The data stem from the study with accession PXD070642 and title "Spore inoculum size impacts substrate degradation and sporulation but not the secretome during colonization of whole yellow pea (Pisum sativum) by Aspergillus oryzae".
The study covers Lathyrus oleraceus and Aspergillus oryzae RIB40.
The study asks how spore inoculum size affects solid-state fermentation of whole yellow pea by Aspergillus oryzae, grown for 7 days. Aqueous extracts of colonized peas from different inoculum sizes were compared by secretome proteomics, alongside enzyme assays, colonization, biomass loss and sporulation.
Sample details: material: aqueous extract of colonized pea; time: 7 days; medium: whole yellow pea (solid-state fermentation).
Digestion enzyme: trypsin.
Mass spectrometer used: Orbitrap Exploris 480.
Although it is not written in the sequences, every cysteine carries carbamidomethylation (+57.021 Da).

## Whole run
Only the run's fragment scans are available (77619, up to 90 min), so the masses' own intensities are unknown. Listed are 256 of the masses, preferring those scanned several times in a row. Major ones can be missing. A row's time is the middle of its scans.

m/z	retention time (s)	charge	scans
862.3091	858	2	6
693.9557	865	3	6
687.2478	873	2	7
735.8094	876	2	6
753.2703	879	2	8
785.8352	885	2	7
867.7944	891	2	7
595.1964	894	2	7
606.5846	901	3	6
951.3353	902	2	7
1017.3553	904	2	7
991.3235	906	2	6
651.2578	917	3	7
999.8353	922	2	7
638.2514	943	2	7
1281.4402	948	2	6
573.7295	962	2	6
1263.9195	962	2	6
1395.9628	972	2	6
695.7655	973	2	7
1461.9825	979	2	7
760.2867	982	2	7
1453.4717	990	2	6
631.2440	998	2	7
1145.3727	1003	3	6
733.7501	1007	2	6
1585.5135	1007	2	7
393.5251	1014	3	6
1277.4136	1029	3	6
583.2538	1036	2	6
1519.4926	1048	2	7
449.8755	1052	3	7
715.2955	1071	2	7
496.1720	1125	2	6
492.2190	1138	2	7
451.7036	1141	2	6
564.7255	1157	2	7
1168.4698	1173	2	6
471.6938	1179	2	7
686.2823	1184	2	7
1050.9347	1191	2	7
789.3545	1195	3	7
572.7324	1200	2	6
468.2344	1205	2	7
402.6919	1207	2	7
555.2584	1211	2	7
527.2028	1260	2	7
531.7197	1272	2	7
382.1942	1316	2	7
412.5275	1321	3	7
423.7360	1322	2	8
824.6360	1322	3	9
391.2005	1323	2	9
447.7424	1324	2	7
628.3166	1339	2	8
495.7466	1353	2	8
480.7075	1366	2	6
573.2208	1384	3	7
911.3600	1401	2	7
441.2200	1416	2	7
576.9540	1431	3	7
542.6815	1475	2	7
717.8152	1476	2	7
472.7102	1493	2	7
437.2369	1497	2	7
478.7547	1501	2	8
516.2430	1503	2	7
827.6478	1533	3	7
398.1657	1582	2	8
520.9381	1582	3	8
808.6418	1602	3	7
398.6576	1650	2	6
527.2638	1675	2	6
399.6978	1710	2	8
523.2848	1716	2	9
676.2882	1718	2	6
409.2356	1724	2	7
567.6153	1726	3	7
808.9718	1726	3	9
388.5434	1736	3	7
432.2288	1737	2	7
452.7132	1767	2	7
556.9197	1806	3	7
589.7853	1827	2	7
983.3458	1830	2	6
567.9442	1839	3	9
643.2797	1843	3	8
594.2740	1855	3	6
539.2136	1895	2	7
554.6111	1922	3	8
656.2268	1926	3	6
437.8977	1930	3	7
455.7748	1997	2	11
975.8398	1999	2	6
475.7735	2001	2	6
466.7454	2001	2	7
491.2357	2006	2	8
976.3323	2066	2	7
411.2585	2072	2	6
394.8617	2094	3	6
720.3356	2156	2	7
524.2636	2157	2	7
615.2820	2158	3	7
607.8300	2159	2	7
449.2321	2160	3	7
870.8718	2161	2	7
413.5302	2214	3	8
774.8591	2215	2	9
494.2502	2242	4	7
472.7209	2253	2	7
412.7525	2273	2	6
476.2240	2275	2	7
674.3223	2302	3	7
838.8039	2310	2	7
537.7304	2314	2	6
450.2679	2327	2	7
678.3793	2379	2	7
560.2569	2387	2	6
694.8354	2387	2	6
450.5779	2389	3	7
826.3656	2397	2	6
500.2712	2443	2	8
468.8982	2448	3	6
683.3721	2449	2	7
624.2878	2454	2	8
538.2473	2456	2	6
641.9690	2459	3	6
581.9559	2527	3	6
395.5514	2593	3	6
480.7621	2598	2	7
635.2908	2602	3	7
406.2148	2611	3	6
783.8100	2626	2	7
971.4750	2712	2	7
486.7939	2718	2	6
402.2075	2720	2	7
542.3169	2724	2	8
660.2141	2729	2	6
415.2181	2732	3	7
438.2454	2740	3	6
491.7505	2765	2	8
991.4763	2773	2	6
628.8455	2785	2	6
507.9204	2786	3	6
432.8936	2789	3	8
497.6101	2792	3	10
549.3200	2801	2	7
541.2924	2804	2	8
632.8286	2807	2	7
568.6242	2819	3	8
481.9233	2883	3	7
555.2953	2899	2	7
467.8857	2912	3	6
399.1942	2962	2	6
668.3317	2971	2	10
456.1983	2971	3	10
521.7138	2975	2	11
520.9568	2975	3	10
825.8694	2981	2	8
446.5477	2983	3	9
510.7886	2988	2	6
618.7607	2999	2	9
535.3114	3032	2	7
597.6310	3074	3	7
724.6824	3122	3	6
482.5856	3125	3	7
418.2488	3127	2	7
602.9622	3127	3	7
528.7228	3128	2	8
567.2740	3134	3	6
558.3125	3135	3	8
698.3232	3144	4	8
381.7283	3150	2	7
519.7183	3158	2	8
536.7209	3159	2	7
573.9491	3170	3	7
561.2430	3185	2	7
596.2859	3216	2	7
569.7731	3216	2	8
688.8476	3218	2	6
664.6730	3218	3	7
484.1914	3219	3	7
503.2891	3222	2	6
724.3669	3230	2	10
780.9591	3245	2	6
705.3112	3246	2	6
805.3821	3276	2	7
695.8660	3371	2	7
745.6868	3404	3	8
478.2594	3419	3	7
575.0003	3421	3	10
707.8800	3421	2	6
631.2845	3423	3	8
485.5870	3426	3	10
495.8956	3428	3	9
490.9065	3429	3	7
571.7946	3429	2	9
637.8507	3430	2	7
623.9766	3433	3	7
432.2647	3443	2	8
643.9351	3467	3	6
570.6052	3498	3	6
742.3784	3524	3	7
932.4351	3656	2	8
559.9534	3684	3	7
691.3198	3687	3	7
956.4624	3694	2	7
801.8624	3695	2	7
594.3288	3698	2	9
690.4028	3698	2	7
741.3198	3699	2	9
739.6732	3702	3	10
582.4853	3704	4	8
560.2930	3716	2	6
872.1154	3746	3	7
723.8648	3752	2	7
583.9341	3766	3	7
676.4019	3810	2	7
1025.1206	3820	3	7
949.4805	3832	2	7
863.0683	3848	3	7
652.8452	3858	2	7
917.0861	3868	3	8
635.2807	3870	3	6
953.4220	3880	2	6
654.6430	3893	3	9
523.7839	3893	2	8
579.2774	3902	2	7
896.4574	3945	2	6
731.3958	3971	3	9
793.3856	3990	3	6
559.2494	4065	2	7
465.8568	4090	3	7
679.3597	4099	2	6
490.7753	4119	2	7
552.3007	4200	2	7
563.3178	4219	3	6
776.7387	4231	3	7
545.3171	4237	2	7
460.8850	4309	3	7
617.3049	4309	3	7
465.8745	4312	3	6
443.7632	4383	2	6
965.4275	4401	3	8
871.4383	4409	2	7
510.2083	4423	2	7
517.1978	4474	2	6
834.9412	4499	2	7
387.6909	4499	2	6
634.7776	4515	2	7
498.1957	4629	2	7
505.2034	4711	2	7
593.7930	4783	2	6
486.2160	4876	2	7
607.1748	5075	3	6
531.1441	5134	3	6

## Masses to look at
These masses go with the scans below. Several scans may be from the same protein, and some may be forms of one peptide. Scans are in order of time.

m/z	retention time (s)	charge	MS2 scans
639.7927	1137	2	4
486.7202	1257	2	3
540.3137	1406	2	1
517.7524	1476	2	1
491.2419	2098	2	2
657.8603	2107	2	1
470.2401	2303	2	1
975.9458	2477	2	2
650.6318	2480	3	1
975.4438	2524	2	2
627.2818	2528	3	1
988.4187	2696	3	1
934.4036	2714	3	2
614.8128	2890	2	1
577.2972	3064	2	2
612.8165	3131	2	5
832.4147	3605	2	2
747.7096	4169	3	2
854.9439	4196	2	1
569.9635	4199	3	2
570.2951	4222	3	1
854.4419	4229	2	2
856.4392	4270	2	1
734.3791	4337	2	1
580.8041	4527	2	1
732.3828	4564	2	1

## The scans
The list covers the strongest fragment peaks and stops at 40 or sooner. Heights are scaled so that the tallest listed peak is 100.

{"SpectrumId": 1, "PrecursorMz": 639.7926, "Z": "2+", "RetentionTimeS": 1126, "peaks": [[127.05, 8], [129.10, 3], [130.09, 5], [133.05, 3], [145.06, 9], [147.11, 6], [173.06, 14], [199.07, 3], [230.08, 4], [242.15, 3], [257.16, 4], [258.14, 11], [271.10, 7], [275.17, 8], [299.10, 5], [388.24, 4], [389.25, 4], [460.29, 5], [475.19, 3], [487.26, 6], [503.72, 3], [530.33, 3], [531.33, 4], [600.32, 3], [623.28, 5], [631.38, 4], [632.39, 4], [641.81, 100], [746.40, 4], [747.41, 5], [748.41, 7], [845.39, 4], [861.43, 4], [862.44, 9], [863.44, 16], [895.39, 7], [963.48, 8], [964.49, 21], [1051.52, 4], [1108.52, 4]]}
Peak labels:
129.10 y1-H2O
130.09 y1-NH3
145.06 a2
147.11 y1
173.06 b2
230.08 b3
257.16 y2-H2O
258.14 y2-NH3
275.17 y2
299.10 b4-H2O
530.33 y5
631.38 y6
746.40 y7
861.43 y8
Candidates:
- GDGSTDDTAAIQK [very high, 99%]
Protein: DNA, SC011 (AO090011000362, Q2U0N8)

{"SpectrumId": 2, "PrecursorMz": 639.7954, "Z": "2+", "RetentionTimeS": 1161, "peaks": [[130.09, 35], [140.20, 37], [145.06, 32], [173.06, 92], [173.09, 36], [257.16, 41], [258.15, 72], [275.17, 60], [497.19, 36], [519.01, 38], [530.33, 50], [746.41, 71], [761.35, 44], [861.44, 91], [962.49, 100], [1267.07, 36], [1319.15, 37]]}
The same precursor as scan 1. The peaks in common include that scan's b2, y2, y5, y7 and y8.
Peak labels:
130.09 y1-NH3
145.06 a2
173.06 b2
173.09 TA internal
257.16 y2-H2O
258.15 y2-NH3
275.17 y2
530.33 y5
746.41 y7
861.44 y8
962.49 y9
Candidates:
- GDGSTDDTAAIQK [very high, 99%]
Protein: DNA, SC011 (AO090011000362, Q2U0N8)

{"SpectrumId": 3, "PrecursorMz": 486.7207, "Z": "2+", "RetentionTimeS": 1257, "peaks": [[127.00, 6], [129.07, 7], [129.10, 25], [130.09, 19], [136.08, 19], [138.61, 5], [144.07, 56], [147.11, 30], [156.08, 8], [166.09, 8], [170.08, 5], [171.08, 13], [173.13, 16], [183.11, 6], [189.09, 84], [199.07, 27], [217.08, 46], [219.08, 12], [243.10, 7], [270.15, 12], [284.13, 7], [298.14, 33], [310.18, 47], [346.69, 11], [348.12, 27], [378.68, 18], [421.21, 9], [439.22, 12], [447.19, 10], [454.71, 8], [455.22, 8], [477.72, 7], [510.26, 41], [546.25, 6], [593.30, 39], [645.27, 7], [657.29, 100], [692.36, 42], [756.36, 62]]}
Peak labels:
129.10 y1-H2O
130.09 y1-NH3
136.08 immonium Y
147.11 y1
189.09 a2
199.07 b2-H2O
217.08 b2
219.08 M(ox)A internal
298.14 b3-H2O
310.18 y2
346.69 y6-CH4SO++
348.12 M(ox)AE internal
378.68 y6++
421.21 y3-H2O
439.22 y3
447.19 VM(ox)AE internal
477.72 prec-H2O++
510.26 y4
593.30 y5-CH4SO
657.29 y5
692.36 y6-CH4SO
756.36 y6
Candidates:
- DTVM(ox)AEYK [very high, 99%]
Protein: pectinesterase (AO090020000404, Q2U4C1)

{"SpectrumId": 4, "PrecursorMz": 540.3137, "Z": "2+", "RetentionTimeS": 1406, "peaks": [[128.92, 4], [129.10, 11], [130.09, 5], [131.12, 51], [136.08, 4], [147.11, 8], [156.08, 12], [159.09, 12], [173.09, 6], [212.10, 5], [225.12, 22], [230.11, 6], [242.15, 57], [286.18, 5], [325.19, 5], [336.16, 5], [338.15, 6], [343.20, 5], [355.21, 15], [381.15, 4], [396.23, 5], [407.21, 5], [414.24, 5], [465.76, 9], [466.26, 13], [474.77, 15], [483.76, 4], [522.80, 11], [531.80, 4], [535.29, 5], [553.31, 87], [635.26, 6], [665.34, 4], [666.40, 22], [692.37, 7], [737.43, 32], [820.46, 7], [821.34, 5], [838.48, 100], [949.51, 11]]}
Peak labels:
129.10 y1-H2O
130.09 y1-NH3
147.11 y1
173.09 TA internal
212.10 QT-H2O internal
225.12 b2-NH3
230.11 QT internal
242.15 b2
286.18 TAL internal
325.19 b3-H2O
336.16 PTH internal
343.20 b3
355.21 y3
396.23 b4-H2O
407.21 PTHA internal
414.24 b4
474.77 y9-H2O++
483.76 y9++
531.80 prec-NH3++
535.29 y5-H2O
553.31 y5
666.40 y6
737.43 y7
820.46 y8-H2O
838.48 y8
949.51 y9-NH3
Candidates:
- LQTALPTHAK [very high, 99%]
Protein: DNA, SC011 (AO090011000362, Q2U0N8)

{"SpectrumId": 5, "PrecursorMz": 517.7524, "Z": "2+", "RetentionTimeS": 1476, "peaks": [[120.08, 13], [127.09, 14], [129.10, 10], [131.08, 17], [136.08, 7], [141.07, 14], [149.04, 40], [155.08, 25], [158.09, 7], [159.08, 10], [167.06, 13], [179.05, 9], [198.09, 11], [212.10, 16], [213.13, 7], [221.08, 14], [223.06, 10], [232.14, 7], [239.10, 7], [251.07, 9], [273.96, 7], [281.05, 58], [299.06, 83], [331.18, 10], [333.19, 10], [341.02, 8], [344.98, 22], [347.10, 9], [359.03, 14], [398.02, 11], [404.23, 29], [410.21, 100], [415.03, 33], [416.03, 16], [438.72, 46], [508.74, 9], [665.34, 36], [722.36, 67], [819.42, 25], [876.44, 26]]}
Peak labels:
120.08 immonium F
127.09 GP-CO internal
131.08 a2
141.07 b2-H2O
155.08 GP internal
158.09 y1-NH3
159.08 b2
198.09 b3-H2O
212.10 GPG internal
232.14 y2
333.19 y3
404.23 y4
410.21 y8++
438.72 y9++
508.74 prec-H2O++
665.34 y6
722.36 y7
819.42 y8
876.44 y9
Candidates:
- ASGPGFNATGR [very high, 99%]
Protein: pectinesterase (AO090020000404, Q2U4C1)

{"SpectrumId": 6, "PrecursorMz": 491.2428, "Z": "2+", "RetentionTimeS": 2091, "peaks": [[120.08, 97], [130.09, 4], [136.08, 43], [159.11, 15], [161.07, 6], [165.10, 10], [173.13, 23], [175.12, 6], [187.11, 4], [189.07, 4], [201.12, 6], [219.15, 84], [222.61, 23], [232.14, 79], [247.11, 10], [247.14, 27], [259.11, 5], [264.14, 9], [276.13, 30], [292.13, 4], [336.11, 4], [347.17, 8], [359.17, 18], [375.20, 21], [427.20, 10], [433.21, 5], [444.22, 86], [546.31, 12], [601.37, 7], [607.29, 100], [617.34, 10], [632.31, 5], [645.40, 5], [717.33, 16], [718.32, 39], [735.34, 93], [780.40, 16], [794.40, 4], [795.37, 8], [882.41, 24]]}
Peak labels:
120.08 immonium F
136.08 immonium Y
175.12 y1
219.15 a2
222.61 y4++
232.14 y2
247.14 b2
264.14 QY-CO internal
276.13 FQ internal
292.13 QY internal
347.17 y3
359.17 y6-H2O++
375.20 b3
427.20 y4-NH3
444.22 y4
607.29 y5
717.33 y6-H2O
718.32 y6-NH3
735.34 y6
882.41 y7
Candidates:
- VFQYPDGR [very high, 99%]
Protein: pectinesterase (AO090020000404, Q2U4C1)

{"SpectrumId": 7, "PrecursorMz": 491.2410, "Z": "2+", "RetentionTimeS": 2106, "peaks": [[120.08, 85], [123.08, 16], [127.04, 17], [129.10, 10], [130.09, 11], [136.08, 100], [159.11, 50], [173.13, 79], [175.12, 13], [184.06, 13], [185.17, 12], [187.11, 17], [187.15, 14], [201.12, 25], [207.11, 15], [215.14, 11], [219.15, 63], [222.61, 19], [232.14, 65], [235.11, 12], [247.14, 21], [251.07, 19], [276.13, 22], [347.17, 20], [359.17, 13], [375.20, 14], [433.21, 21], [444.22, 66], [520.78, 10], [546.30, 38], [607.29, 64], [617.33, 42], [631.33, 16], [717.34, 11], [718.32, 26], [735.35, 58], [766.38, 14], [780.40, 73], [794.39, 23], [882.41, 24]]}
The same precursor as scan 6 and at about the same time. Recurring here: scan 6's y1, y2, y3, y4, y4++, y5, y6 and y7.
Peak labels:
120.08 immonium F
136.08 immonium Y
175.12 y1
219.15 a2
222.61 y4++
232.14 y2
247.14 b2
276.13 FQ internal
347.17 y3
359.17 y6-H2O++
375.20 b3
444.22 y4
607.29 y5
717.34 y6-H2O
718.32 y6-NH3
735.35 y6
882.41 y7
Candidates:
- VFQYPDGR [very high, 99%]
Protein: pectinesterase (AO090020000404, Q2U4C1)

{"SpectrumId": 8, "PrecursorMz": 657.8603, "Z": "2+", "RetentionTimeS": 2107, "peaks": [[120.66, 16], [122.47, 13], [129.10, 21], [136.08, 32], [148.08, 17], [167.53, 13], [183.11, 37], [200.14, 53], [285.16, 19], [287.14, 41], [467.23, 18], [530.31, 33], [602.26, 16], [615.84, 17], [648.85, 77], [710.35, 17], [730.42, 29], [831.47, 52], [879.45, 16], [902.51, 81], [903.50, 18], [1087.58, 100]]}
Peak labels:
200.14 a2
285.16 b3
467.23 b5-NH3
530.31 y4
648.85 prec-H2O++
730.42 y6
831.47 y7
902.51 y8
1087.58 y10
Candidates:
- QVGQATSLQNIR [very high, 99%]
Protein: DNA, SC011 (AO090011000362, Q2U0N8)

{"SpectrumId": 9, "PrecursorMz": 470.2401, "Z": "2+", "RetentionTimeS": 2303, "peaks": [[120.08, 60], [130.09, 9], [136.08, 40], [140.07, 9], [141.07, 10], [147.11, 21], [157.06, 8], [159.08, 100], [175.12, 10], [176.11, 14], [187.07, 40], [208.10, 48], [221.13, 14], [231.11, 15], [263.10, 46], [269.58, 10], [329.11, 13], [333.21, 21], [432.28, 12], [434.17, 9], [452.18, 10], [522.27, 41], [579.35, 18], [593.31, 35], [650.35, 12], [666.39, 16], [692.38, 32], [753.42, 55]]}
Peak labels:
120.08 immonium F
130.09 y1-NH3
147.11 y1
159.08 a2
187.07 b2
333.21 y3
432.28 y4
579.35 y5
666.39 y6
753.42 y7
Candidates:
- DASSFVSVK [very high, 99%]
Protein: DNA, SC011 (AO090011000362, Q2U0N8)

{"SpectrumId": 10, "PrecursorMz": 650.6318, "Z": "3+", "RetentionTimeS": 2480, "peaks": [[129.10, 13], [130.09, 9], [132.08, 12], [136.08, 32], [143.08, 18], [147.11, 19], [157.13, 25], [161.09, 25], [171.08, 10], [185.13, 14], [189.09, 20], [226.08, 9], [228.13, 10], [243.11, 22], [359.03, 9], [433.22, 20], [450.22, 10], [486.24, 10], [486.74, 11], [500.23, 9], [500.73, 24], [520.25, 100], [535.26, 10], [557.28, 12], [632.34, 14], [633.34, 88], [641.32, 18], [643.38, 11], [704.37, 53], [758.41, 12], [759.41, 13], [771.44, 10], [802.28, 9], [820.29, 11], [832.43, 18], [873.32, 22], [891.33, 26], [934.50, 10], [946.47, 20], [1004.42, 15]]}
Peak labels:
143.08 AA internal
157.13 AI-CO internal
161.09 ST-CO internal
171.08 ST-H2O internal
185.13 AI internal
189.09 ST internal
228.13 IN internal
243.11 NQ internal
433.22 y4
520.25 y5
557.28 y11-NH3++
633.34 y6
704.37 y7
802.28 b9-H2O
820.29 b9
832.43 y8
873.32 b10-H2O
891.33 b10
946.47 y9
1004.42 b11
Candidates:
- GDGSTDDTAAINQAISSGNR [high, 90%]
Protein: DNA, SC011 (AO090011000362, Q2U0N8)

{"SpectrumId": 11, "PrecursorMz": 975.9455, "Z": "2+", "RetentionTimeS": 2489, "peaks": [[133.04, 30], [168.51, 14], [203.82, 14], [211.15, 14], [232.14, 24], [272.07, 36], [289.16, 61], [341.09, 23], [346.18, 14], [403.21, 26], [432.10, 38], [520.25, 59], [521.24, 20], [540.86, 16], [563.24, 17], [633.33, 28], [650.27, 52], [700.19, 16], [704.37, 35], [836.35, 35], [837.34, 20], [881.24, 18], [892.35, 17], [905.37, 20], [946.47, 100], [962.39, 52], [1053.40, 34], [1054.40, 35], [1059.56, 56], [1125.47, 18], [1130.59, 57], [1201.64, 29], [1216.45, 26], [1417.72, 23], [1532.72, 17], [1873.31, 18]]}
Peak labels:
289.16 y2
346.18 y3
520.25 y5
633.33 y6
704.37 y7
946.47 y9
1059.56 y10
1130.59 y11
1201.64 y12
1417.72 y14
1532.72 y15
Candidates:
- GDGSTDDTAAINQAISSGNR as its M+1 isotope [very high, 99%]
Protein: DNA, SC011 (AO090011000362, Q2U0N8)

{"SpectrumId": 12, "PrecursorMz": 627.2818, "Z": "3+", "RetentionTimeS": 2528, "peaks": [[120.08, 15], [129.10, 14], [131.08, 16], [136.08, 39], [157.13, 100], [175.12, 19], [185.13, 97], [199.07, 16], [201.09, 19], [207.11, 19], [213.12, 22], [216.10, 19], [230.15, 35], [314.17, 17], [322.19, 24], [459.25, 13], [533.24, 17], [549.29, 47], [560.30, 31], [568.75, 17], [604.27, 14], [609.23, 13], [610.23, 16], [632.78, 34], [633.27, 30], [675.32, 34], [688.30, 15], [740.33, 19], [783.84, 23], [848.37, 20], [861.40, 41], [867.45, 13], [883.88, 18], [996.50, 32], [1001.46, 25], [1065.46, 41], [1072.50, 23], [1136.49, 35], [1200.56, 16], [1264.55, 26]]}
Peak labels:
120.08 immonium F
157.13 a2
175.12 y1
185.13 b2
201.09 AE internal
216.10 SQ internal
314.17 b3
322.19 y2
459.25 y3
533.24 y8++
560.30 y4
568.75 y9++
604.27 y10++
632.78 y11++
675.32 y5
688.30 y12-NH3++
740.33 y13++
783.84 y14++
848.37 y15++
861.40 y6
883.88 y16++
1001.46 y8-CH4SO
1065.46 y8
1072.50 y9-CH4SO
1136.49 y9
1200.56 y11-CH4SO
1264.55 y11
Candidates:
- LAESSQGAAGM(ox)WDTHFR [very high, 98%]
Protein: DNA, SC011 (AO090011000362, Q2U0N8)

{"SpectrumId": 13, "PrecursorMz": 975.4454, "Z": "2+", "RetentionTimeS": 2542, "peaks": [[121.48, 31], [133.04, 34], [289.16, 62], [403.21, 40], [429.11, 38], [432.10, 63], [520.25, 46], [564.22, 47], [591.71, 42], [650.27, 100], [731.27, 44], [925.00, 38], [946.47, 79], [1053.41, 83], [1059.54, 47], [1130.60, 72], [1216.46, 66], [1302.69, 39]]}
Peak labels:
289.16 y2
520.25 y5
946.47 y9
1059.54 y10
1130.60 y11
1302.69 y13
Candidates:
- GDGSTDDTAAINQAISSGNR [high, 90%]
Protein: DNA, SC011 (AO090011000362, Q2U0N8)

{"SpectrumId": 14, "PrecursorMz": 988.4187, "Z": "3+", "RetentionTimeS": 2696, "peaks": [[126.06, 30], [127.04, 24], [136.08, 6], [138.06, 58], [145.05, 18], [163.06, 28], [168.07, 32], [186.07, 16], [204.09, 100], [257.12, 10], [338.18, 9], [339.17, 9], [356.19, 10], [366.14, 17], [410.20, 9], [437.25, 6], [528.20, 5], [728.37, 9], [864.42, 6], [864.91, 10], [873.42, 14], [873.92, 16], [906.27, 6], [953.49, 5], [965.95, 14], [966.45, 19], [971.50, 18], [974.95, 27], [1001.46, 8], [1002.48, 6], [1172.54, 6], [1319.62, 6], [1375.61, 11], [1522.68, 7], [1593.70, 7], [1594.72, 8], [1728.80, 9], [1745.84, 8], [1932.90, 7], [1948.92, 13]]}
Peak labels:
136.08 immonium Y
138.06 HexNAc fragment
168.07 HexNAc-2H2O
186.07 HexNAc-H2O
204.09 HexNAc
257.12 b3
338.18 y2
339.17 b4-NH3
356.19 b4
366.14 HexHexNAc
410.20 b5-NH3
437.25 y3
528.20 Hex2HexNAc
728.37 y5
873.42 Y0++
974.95 Y1++
1001.46 y8
1172.54 y10
1319.62 y11
1745.84 Y0
1948.92 Y1
Candidates:
- QGAVAFGN(HexNAc2Hex5)GTDYQVYR as its M+1 isotope [high, 90%]
Protein: DNA, SC011 (AO090011000362, Q2U0N8)

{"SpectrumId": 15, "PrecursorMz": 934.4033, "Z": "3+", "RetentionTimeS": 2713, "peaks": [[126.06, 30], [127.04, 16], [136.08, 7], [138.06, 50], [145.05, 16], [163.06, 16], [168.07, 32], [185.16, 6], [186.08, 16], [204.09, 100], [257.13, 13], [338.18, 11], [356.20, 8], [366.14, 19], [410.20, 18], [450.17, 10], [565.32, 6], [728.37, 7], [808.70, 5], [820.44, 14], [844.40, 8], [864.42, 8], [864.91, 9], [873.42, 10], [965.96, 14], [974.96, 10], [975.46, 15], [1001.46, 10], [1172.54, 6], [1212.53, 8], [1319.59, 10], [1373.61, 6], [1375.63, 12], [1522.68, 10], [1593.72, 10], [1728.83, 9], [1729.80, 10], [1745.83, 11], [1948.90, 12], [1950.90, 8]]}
Peak labels:
136.08 immonium Y
138.06 HexNAc fragment
168.07 HexNAc-2H2O
186.08 HexNAc-H2O
204.09 HexNAc
257.13 b3
338.18 y2
356.20 b4
366.14 HexHexNAc
410.20 b5-NH3
565.32 y4
728.37 y5
873.42 Y0++
974.96 Y1++
975.46 Y1++ 13C
1001.46 y8
1172.54 y10
1319.59 y11
1373.61 y12-NH3
1745.83 Y0
1948.90 Y1
Candidates:
- QGAVAFGN(HexNAc2Hex4)GTDYQVYR as its M+1 isotope [high, 90%]
Protein: DNA, SC011 (AO090011000362, Q2U0N8)

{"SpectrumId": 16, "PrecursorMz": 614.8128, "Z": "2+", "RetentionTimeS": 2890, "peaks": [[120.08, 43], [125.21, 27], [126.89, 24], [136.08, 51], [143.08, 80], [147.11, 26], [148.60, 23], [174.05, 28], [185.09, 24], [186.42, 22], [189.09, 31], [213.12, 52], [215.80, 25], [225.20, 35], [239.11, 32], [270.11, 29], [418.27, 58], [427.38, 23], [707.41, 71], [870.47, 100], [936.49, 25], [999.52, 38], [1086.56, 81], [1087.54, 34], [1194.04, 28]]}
Peak labels:
136.08 immonium Y
143.08 b2
147.11 y1
418.27 y4
707.41 y6
870.47 y7
999.52 y8
1086.56 y9
Candidates:
- AASEYW(kyn)VGTIK [high, 90%]
Protein: DNA, SC011 (AO090011000362, Q2U0N8)

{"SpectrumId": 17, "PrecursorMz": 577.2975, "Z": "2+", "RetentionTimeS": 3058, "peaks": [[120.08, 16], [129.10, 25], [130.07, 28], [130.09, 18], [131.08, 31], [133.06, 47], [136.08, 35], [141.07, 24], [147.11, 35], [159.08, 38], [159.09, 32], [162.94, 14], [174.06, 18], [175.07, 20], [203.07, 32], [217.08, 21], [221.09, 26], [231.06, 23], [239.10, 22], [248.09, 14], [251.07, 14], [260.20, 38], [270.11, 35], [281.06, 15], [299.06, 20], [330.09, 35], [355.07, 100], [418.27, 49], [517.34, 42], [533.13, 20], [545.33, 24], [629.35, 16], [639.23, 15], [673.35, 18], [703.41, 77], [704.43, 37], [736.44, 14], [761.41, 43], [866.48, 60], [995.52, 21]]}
Peak labels:
129.10 y1-H2O
130.09 y1-NH3
131.08 a2
136.08 immonium Y
141.07 b2-H2O
147.11 y1
159.08 b2
159.09 immonium W
217.08 SE internal
260.20 y2
270.11 b3-H2O
418.27 y4
517.34 y5
703.41 y6
866.48 y7
995.52 y8
Candidates:
- ASEYWVGTIK [very high, 99%]
Protein: DNA, SC011 (AO090011000362, Q2U0N8)

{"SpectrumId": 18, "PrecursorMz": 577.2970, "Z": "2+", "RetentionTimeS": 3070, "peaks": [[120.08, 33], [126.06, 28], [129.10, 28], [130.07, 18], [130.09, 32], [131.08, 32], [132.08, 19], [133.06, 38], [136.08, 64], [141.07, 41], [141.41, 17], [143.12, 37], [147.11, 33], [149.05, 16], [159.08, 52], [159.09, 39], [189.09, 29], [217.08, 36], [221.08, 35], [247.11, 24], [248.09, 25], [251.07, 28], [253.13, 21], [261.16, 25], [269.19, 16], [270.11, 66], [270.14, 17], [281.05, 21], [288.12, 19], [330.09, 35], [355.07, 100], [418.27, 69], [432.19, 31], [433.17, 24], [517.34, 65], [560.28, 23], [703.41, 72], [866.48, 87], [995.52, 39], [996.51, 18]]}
The same precursor as scan 17 and at about the same time. The peaks in common include scan 17's b2, y1, y4, y5, y6, y7 and y8.
Peak labels:
129.10 y1-H2O
130.09 y1-NH3
131.08 a2
136.08 immonium Y
141.07 b2-H2O
147.11 y1
159.08 b2
159.09 immonium W
189.09 SE-CO internal
217.08 SE internal
270.11 b3-H2O
288.12 b3
418.27 y4
433.17 b4-H2O
517.34 y5
703.41 y6
866.48 y7
995.52 y8
Candidates:
- ASEYWVGTIK [very high, 99%]
Protein: DNA, SC011 (AO090011000362, Q2U0N8)

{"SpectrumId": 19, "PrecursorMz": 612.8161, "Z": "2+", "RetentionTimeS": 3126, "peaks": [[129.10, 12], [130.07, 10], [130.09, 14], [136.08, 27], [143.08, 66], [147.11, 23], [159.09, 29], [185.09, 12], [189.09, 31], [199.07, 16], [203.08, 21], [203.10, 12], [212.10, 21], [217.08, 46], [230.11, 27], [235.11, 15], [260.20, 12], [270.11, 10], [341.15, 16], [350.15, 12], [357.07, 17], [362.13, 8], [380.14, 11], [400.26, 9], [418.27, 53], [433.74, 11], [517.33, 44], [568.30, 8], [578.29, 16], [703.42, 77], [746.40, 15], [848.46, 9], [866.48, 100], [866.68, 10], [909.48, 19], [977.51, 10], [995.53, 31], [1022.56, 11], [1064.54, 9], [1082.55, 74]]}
Against scan 16, this peptide measures about 3.99 Da lighter. The peaks in common include that scan's b2, y1 and y4. Moved by the same mass: scan 16's y6 to 703.42, y7 to 866.48, y8 to 995.53, y9 to 1082.55.
Peak labels:
129.10 y1-H2O
130.09 y1-NH3
136.08 immonium Y
143.08 b2
147.11 y1
159.09 immonium W
189.09 SE-CO internal
199.07 SE-H2O internal
212.10 b3-H2O
217.08 SE internal
230.11 b3
260.20 y2
341.15 b4-H2O
350.15 YW internal
362.13 SEY-H2O internal
380.14 SEY internal
400.26 y4-H2O
418.27 y4
433.74 y7++
517.33 y5
568.30 y10-H2O++
703.42 y6
848.46 y7-H2O
866.48 y7
977.51 y8-H2O
995.53 y8
1064.54 y9-H2O
1082.55 y9
Candidates:
- AASEYWVGTIK [very high, 99%]
Protein: DNA, SC011 (AO090011000362, Q2U0N8)

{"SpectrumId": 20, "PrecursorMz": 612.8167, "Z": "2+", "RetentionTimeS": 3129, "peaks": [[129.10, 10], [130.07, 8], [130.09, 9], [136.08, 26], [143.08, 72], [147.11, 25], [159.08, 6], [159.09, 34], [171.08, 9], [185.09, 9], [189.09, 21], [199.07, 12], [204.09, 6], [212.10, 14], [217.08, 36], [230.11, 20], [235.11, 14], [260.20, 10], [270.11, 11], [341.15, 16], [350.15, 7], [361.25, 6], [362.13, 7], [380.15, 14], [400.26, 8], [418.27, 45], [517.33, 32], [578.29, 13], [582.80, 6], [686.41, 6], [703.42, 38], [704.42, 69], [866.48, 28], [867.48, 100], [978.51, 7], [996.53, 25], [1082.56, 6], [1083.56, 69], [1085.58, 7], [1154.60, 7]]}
The same precursor as scan 19 and at about the same time. Shared peaks include scan 19's b3, y1, y2, y4, y5, y6, y7 and y9.
Peak labels:
129.10 y1-H2O
130.09 y1-NH3
136.08 immonium Y
143.08 b2
147.11 y1
159.08 AS internal
159.09 immonium W
189.09 SE-CO internal
199.07 SE-H2O internal
212.10 b3-H2O
217.08 SE internal
230.11 b3
260.20 y2
341.15 b4-H2O
350.15 YW internal
361.25 y3
362.13 SEY-H2O internal
380.15 SEY internal
400.26 y4-H2O
418.27 y4
517.33 y5
703.42 y6
866.48 y7
1082.56 y9
Candidates:
- AASEYWVGTIK [very high, 99%]
Protein: DNA, SC011 (AO090011000362, Q2U0N8)

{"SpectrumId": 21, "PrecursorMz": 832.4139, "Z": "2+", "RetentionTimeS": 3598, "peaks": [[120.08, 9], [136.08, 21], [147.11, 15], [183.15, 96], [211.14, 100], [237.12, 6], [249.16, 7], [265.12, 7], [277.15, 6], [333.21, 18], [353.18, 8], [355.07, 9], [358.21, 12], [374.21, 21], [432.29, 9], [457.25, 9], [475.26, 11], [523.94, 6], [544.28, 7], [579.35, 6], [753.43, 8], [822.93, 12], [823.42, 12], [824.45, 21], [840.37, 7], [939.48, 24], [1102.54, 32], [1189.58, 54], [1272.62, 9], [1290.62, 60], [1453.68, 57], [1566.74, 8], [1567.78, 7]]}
Compared with scan 9, this peptide measures about 724.35 Da heavier. The peaks in common include scan 9's y1, y3, y4 and y5.
Peak labels:
120.08 immonium F
136.08 immonium Y
147.11 y1
183.15 a2
211.14 b2
237.12 YT-CO internal
249.16 LY-CO internal
265.12 YT internal
277.15 LY internal
333.21 y3
374.21 b3
432.29 y4
457.25 b4-H2O
475.26 b4
544.28 b5-H2O
579.35 y5
823.42 prec-H2O++
824.45 y8
840.37 b7
939.48 y9
1102.54 y10
1189.58 y11
1272.62 y12-H2O
1290.62 y12
1453.68 y13
1566.74 y14
Candidates:
- PLYTSYDASSFVSVK [very high, 99%]
Protein: DNA, SC011 (AO090011000362, Q2U0N8)

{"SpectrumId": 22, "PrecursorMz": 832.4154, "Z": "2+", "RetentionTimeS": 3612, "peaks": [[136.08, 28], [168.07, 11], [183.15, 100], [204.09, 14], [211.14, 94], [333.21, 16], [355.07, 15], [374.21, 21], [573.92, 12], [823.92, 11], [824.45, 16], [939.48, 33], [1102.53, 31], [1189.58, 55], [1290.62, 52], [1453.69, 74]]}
The same precursor as scan 21 and at about the same time. The peaks in common include that scan's b3, y3, y8, y9, y10, y11, y12 and y13.
Peak labels:
136.08 immonium Y
183.15 a2
211.14 b2
333.21 y3
374.21 b3
824.45 y8
939.48 y9
1102.53 y10
1189.58 y11
1290.62 y12
1453.69 y13
Candidates:
- PLYTSYDASSFVSVK [very high, 99%]
Protein: DNA, SC011 (AO090011000362, Q2U0N8)

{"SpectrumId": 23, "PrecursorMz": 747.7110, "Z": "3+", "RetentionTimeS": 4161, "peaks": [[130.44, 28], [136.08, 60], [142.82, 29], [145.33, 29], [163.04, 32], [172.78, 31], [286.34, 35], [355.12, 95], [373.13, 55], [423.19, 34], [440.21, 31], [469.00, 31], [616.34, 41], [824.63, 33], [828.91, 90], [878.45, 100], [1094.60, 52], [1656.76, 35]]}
Peak labels:
136.08 immonium Y
355.12 b3-H2O
373.13 b3
616.34 y11++
828.91 y14++
878.45 y15++
1094.60 y10
Candidates:
- EDQIVYFDHGAYIITDTIK [high, 90%]
Protein: DNA, SC011 (AO090011000362, Q2U0N8)

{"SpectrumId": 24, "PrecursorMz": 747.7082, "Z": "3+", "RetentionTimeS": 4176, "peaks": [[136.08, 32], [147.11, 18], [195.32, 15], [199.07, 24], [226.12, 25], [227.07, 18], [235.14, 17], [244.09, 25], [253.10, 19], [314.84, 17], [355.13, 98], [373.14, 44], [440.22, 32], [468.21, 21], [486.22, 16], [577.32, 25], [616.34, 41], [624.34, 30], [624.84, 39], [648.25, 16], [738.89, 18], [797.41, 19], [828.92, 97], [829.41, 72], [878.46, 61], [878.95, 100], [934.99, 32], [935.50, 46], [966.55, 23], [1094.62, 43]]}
The same precursor as scan 23 and at about the same time. Shared peaks include scan 23's b3, y10, y11++, y14++ and y15++.
Peak labels:
136.08 immonium Y
147.11 y1
227.07 b2-H2O
244.09 DQ internal
355.13 b3-H2O
373.14 b3
468.21 b4-H2O
486.22 b4
577.32 y5
616.34 y11++
828.92 y14++
878.46 y15++
878.95 y15++ 13C
934.99 y16++
935.50 y16++ 13C
966.55 y8
1094.62 y10
Candidates:
- EDQIVYFDHGAYIITDTIK [high, 90%]
Protein: DNA, SC011 (AO090011000362, Q2U0N8)

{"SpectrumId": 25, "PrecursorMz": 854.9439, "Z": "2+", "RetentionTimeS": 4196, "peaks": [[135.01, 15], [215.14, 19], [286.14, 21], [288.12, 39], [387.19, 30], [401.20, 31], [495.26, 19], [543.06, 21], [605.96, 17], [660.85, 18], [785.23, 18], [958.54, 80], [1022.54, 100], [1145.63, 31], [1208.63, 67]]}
Peak labels:
215.14 b2
286.14 GEV internal
288.12 TGE internal
387.19 TGEV internal
401.20 b4
495.26 y4
958.54 y9-CH4SO
1022.54 y9
1208.63 y10
Candidates:
- ITGEVWPVLM(ox)AYGQK as its M+1 isotope [high, 90%]
Protein: DNA, SC011 (AO090011000362, Q2U0N8)

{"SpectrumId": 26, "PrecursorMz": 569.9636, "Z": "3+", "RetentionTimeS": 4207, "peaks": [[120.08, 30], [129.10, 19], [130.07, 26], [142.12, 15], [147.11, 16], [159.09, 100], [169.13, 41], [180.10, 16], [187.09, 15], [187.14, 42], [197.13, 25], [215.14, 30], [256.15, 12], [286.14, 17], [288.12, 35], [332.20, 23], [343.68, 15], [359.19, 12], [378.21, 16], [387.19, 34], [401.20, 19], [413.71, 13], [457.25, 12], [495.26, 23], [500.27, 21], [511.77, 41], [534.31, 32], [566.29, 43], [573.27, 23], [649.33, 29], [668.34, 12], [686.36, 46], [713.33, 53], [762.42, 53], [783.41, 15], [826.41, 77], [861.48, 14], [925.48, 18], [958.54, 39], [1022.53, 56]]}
Peak labels:
129.10 y1-H2O
147.11 y1
159.09 immonium W
187.14 a2
197.13 b2-H2O
215.14 b2
286.14 GEV internal
288.12 TGE internal
332.20 y3
387.19 TGEV internal
401.20 b4
413.71 y7++
457.25 PVLM(ox) internal
495.26 y4
500.27 b5
511.77 y9++
566.29 y5
649.33 y6-CH4SO
668.34 b6-H2O
686.36 b6
713.33 y6
762.42 y7-CH4SO
783.41 b7
826.41 y7
861.48 y8-CH4SO
925.48 y8
958.54 y9-CH4SO
1022.53 y9
Candidates:
- ITGEVWPVLM(ox)AYGQK [very high, 99%]
Protein: DNA, SC011 (AO090011000362, Q2U0N8)

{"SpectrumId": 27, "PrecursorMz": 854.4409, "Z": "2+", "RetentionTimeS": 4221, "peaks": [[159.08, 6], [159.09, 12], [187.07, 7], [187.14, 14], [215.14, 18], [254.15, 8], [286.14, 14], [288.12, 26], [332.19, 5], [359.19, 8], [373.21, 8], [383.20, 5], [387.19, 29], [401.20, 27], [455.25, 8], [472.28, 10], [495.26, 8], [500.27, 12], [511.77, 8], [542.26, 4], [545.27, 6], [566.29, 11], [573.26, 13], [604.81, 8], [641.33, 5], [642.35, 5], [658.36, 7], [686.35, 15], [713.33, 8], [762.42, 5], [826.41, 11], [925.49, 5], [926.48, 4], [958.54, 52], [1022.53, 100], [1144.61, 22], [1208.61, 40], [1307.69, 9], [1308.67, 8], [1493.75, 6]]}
Same neutral mass as scan 26, in a different charge state and at about the same time. Recurring here: that scan's b6, y3, y4, y5, y6, y7, y9 and y9++.
Peak labels:
159.08 TG internal
159.09 immonium W
187.07 GE internal
187.14 a2
215.14 b2
254.15 b3-H2O
286.14 GEV internal
288.12 TGE internal
332.19 y3
373.21 a4
383.20 b4-H2O
387.19 TGEV internal
401.20 b4
495.26 y4
500.27 b5
511.77 y9++
566.29 y5
604.81 y10++
658.36 a6
686.35 b6
713.33 y6
762.42 y7-CH4SO
826.41 y7
958.54 y9-CH4SO
1022.53 y9
1144.61 y10-CH4SO
1208.61 y10
1307.69 y11
1493.75 y13
Candidates:
- ITGEVWPVLM(ox)AYGQK [very high, 99%]
Protein: DNA, SC011 (AO090011000362, Q2U0N8)

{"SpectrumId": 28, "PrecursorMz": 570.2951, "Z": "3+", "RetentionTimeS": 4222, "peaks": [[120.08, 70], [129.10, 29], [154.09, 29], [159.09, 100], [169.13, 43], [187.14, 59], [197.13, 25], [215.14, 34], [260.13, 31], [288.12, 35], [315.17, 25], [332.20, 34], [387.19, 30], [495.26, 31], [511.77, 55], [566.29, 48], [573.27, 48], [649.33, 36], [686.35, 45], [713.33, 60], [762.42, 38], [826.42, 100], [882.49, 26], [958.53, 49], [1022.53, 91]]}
Peak labels:
129.10 y1-H2O
159.09 immonium W
187.14 a2
197.13 b2-H2O
215.14 b2
288.12 TGE internal
315.17 y3-NH3
332.20 y3
387.19 TGEV internal
495.26 y4
511.77 y9++
566.29 y5
649.33 y6-CH4SO
686.35 b6
713.33 y6
762.42 y7-CH4SO
826.42 y7
882.49 b8
1022.53 y9
Candidates:
- ITGEVWPVLM(ox)AYGQK as its M+1 isotope [very high, 99%]
Protein: DNA, SC011 (AO090011000362, Q2U0N8)

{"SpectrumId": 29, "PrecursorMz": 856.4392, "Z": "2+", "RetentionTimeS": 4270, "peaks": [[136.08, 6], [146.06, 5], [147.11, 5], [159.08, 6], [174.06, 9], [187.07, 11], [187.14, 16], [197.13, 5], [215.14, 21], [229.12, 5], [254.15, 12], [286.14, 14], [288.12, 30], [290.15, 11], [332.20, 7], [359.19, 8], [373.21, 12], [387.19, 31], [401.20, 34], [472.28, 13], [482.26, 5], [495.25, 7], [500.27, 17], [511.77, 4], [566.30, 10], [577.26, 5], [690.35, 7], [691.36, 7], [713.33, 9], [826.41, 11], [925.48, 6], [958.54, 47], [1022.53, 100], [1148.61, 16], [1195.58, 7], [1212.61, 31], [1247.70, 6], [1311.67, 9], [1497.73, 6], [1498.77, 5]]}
Compared with scan 26, the neutral mass is about 3.99 Da heavier. Recurring here: scan 26's y3, y4, y5, y6, y7, y8, y9 and y9++. Shifted by that mass: scan 26's b6 to 690.35.
Peak labels:
136.08 immonium Y
147.11 y1
159.08 TG internal
187.07 GE internal
187.14 a2
197.13 b2-H2O
215.14 b2
229.12 EV internal
254.15 b3-H2O
286.14 GEV internal
288.12 TGE internal
290.15 VW(kyn) internal
332.20 y3
373.21 a4
387.19 TGEV internal
401.20 b4
472.28 a5
482.26 b5-H2O
495.25 y4
500.27 b5
511.77 y9++
566.30 y5
690.35 b6
713.33 y6
826.41 y7
925.48 y8
958.54 y9-CH4SO
1022.53 y9
1148.61 y10-CH4SO
1195.58 y10-NH3
1212.61 y10
1311.67 y11
1497.73 y13
Candidates:
- ITGEVW(kyn)PVLM(ox)AYGQK [high, 90%]
Protein: DNA, SC011 (AO090011000362, Q2U0N8)

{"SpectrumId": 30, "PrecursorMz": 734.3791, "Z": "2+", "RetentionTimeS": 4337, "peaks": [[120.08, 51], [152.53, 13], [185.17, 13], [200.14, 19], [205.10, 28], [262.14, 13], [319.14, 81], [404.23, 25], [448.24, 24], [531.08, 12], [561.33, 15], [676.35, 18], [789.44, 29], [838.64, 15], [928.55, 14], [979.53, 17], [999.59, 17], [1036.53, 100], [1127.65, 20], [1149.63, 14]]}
Peak labels:
120.08 immonium F
205.10 b2
262.14 y2
319.14 b3
448.24 y4
561.33 y5
676.35 y6
789.44 y7
979.53 y8
1036.53 y9
1149.63 y10
Candidates:
- FGNIGW(kyn)IDLSVDK [high, 90%]
Protein: pectinesterase (AO090020000404, Q2U4C1)

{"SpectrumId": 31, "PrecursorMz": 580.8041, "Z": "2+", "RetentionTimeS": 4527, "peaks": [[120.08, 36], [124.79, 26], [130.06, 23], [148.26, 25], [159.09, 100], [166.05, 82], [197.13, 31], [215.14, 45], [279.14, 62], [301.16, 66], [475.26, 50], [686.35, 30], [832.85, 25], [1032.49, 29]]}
Against scan 27, the neutral mass is about 547.27 Da lighter. The peaks in common include that scan's b2 and b6. Moved by the same mass: scan 27's y6 to 166.05 (y1 here), y7 to 279.14 (y2 here), y9 to 475.26 (y4 here).
Peak labels:
159.09 immonium W
166.05 y1
197.13 b2-H2O
215.14 b2
279.14 y2
475.26 y4
686.35 b6
Candidates:
- ITGEVWPVLM(ox) [high, 90%]
Protein: DNA, SC011 (AO090011000362, Q2U0N8)

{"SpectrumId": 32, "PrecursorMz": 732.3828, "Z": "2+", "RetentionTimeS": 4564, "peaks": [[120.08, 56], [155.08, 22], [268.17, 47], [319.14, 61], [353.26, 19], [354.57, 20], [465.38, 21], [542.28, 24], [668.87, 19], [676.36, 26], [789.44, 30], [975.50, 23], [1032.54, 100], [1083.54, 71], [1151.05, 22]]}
Relative to scan 30, the neutral mass is about 3.99 Da lighter. The peaks in common include that scan's b3, y6 and y7. Shifted by that mass: that scan's y9 to 1032.54.
Peak labels:
120.08 immonium F
319.14 b3
676.36 y6
789.44 y7
975.50 y8
1032.54 y9
Candidates:
- FGNIGWIDLSVDK [high, 90%]
Protein: pectinesterase (AO090020000404, Q2U4C1)

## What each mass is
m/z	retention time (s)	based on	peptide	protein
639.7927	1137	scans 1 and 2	GDGSTDDTAAIQK	DNA, SC011 (Q2U0N8)
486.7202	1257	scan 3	DTVM(ox)AEYK	pectinesterase (Q2U4C1)
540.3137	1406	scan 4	LQTALPTHAK	DNA, SC011 (Q2U0N8)
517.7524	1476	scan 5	ASGPGFNATGR	pectinesterase (Q2U4C1)
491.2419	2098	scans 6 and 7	VFQYPDGR	pectinesterase (Q2U4C1)
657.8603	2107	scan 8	QVGQATSLQNIR	DNA, SC011 (Q2U0N8)
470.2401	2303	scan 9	DASSFVSVK	DNA, SC011 (Q2U0N8)
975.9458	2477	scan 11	GDGSTDDTAAINQAISSGNR as its M+1 isotope	DNA, SC011 (Q2U0N8)
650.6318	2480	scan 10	GDGSTDDTAAINQAISSGNR	DNA, SC011 (Q2U0N8)
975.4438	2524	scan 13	GDGSTDDTAAINQAISSGNR	DNA, SC011 (Q2U0N8)
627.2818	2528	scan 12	LAESSQGAAGM(ox)WDTHFR	DNA, SC011 (Q2U0N8)
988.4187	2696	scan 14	QGAVAFGN(HexNAc2Hex5)GTDYQVYR as its M+1 isotope	DNA, SC011 (Q2U0N8)
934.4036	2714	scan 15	QGAVAFGN(HexNAc2Hex4)GTDYQVYR as its M+1 isotope	DNA, SC011 (Q2U0N8)
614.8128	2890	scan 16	AASEYW(kyn)VGTIK	DNA, SC011 (Q2U0N8)
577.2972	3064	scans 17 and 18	ASEYWVGTIK	DNA, SC011 (Q2U0N8)
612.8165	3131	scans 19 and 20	AASEYWVGTIK	DNA, SC011 (Q2U0N8)
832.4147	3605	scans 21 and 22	PLYTSYDASSFVSVK	DNA, SC011 (Q2U0N8)
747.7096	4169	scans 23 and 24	EDQIVYFDHGAYIITDTIK	DNA, SC011 (Q2U0N8)
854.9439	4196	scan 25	ITGEVWPVLM(ox)AYGQK as its M+1 isotope	DNA, SC011 (Q2U0N8)
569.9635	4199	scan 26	ITGEVWPVLM(ox)AYGQK	DNA, SC011 (Q2U0N8)
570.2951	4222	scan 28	ITGEVWPVLM(ox)AYGQK as its M+1 isotope	DNA, SC011 (Q2U0N8)
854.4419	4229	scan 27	ITGEVWPVLM(ox)AYGQK	DNA, SC011 (Q2U0N8)
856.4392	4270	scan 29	ITGEVW(kyn)PVLM(ox)AYGQK	DNA, SC011 (Q2U0N8)
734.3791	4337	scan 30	FGNIGW(kyn)IDLSVDK	pectinesterase (Q2U4C1)
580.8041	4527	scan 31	ITGEVWPVLM(ox)	DNA, SC011 (Q2U0N8)
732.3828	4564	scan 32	FGNIGWIDLSVDK	pectinesterase (Q2U4C1)

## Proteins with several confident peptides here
- Scans 1, 2, 4, 8, 9, 10, 11, 12, 13, 14, 15, 16, 17, 18, 19, 20, 21, 22, 23, 24, 25, 26, 27, 28, 29 and 31: 13 peptides of DNA, SC011 (AO090011000362, Q2U0N8). These scans cover residues 45-55, 57-72, 81-100, 202-213, 549-558, 574-588, 594-606, 613-631, 638-652 and 697-713 of its 950 residues.
- Scans 3, 5, 6, 7, 30 and 32: 4 peptides of pectinesterase (AO090020000404, Q2U4C1). These scans cover residues 326-344 and 367-387 of its 388 residues.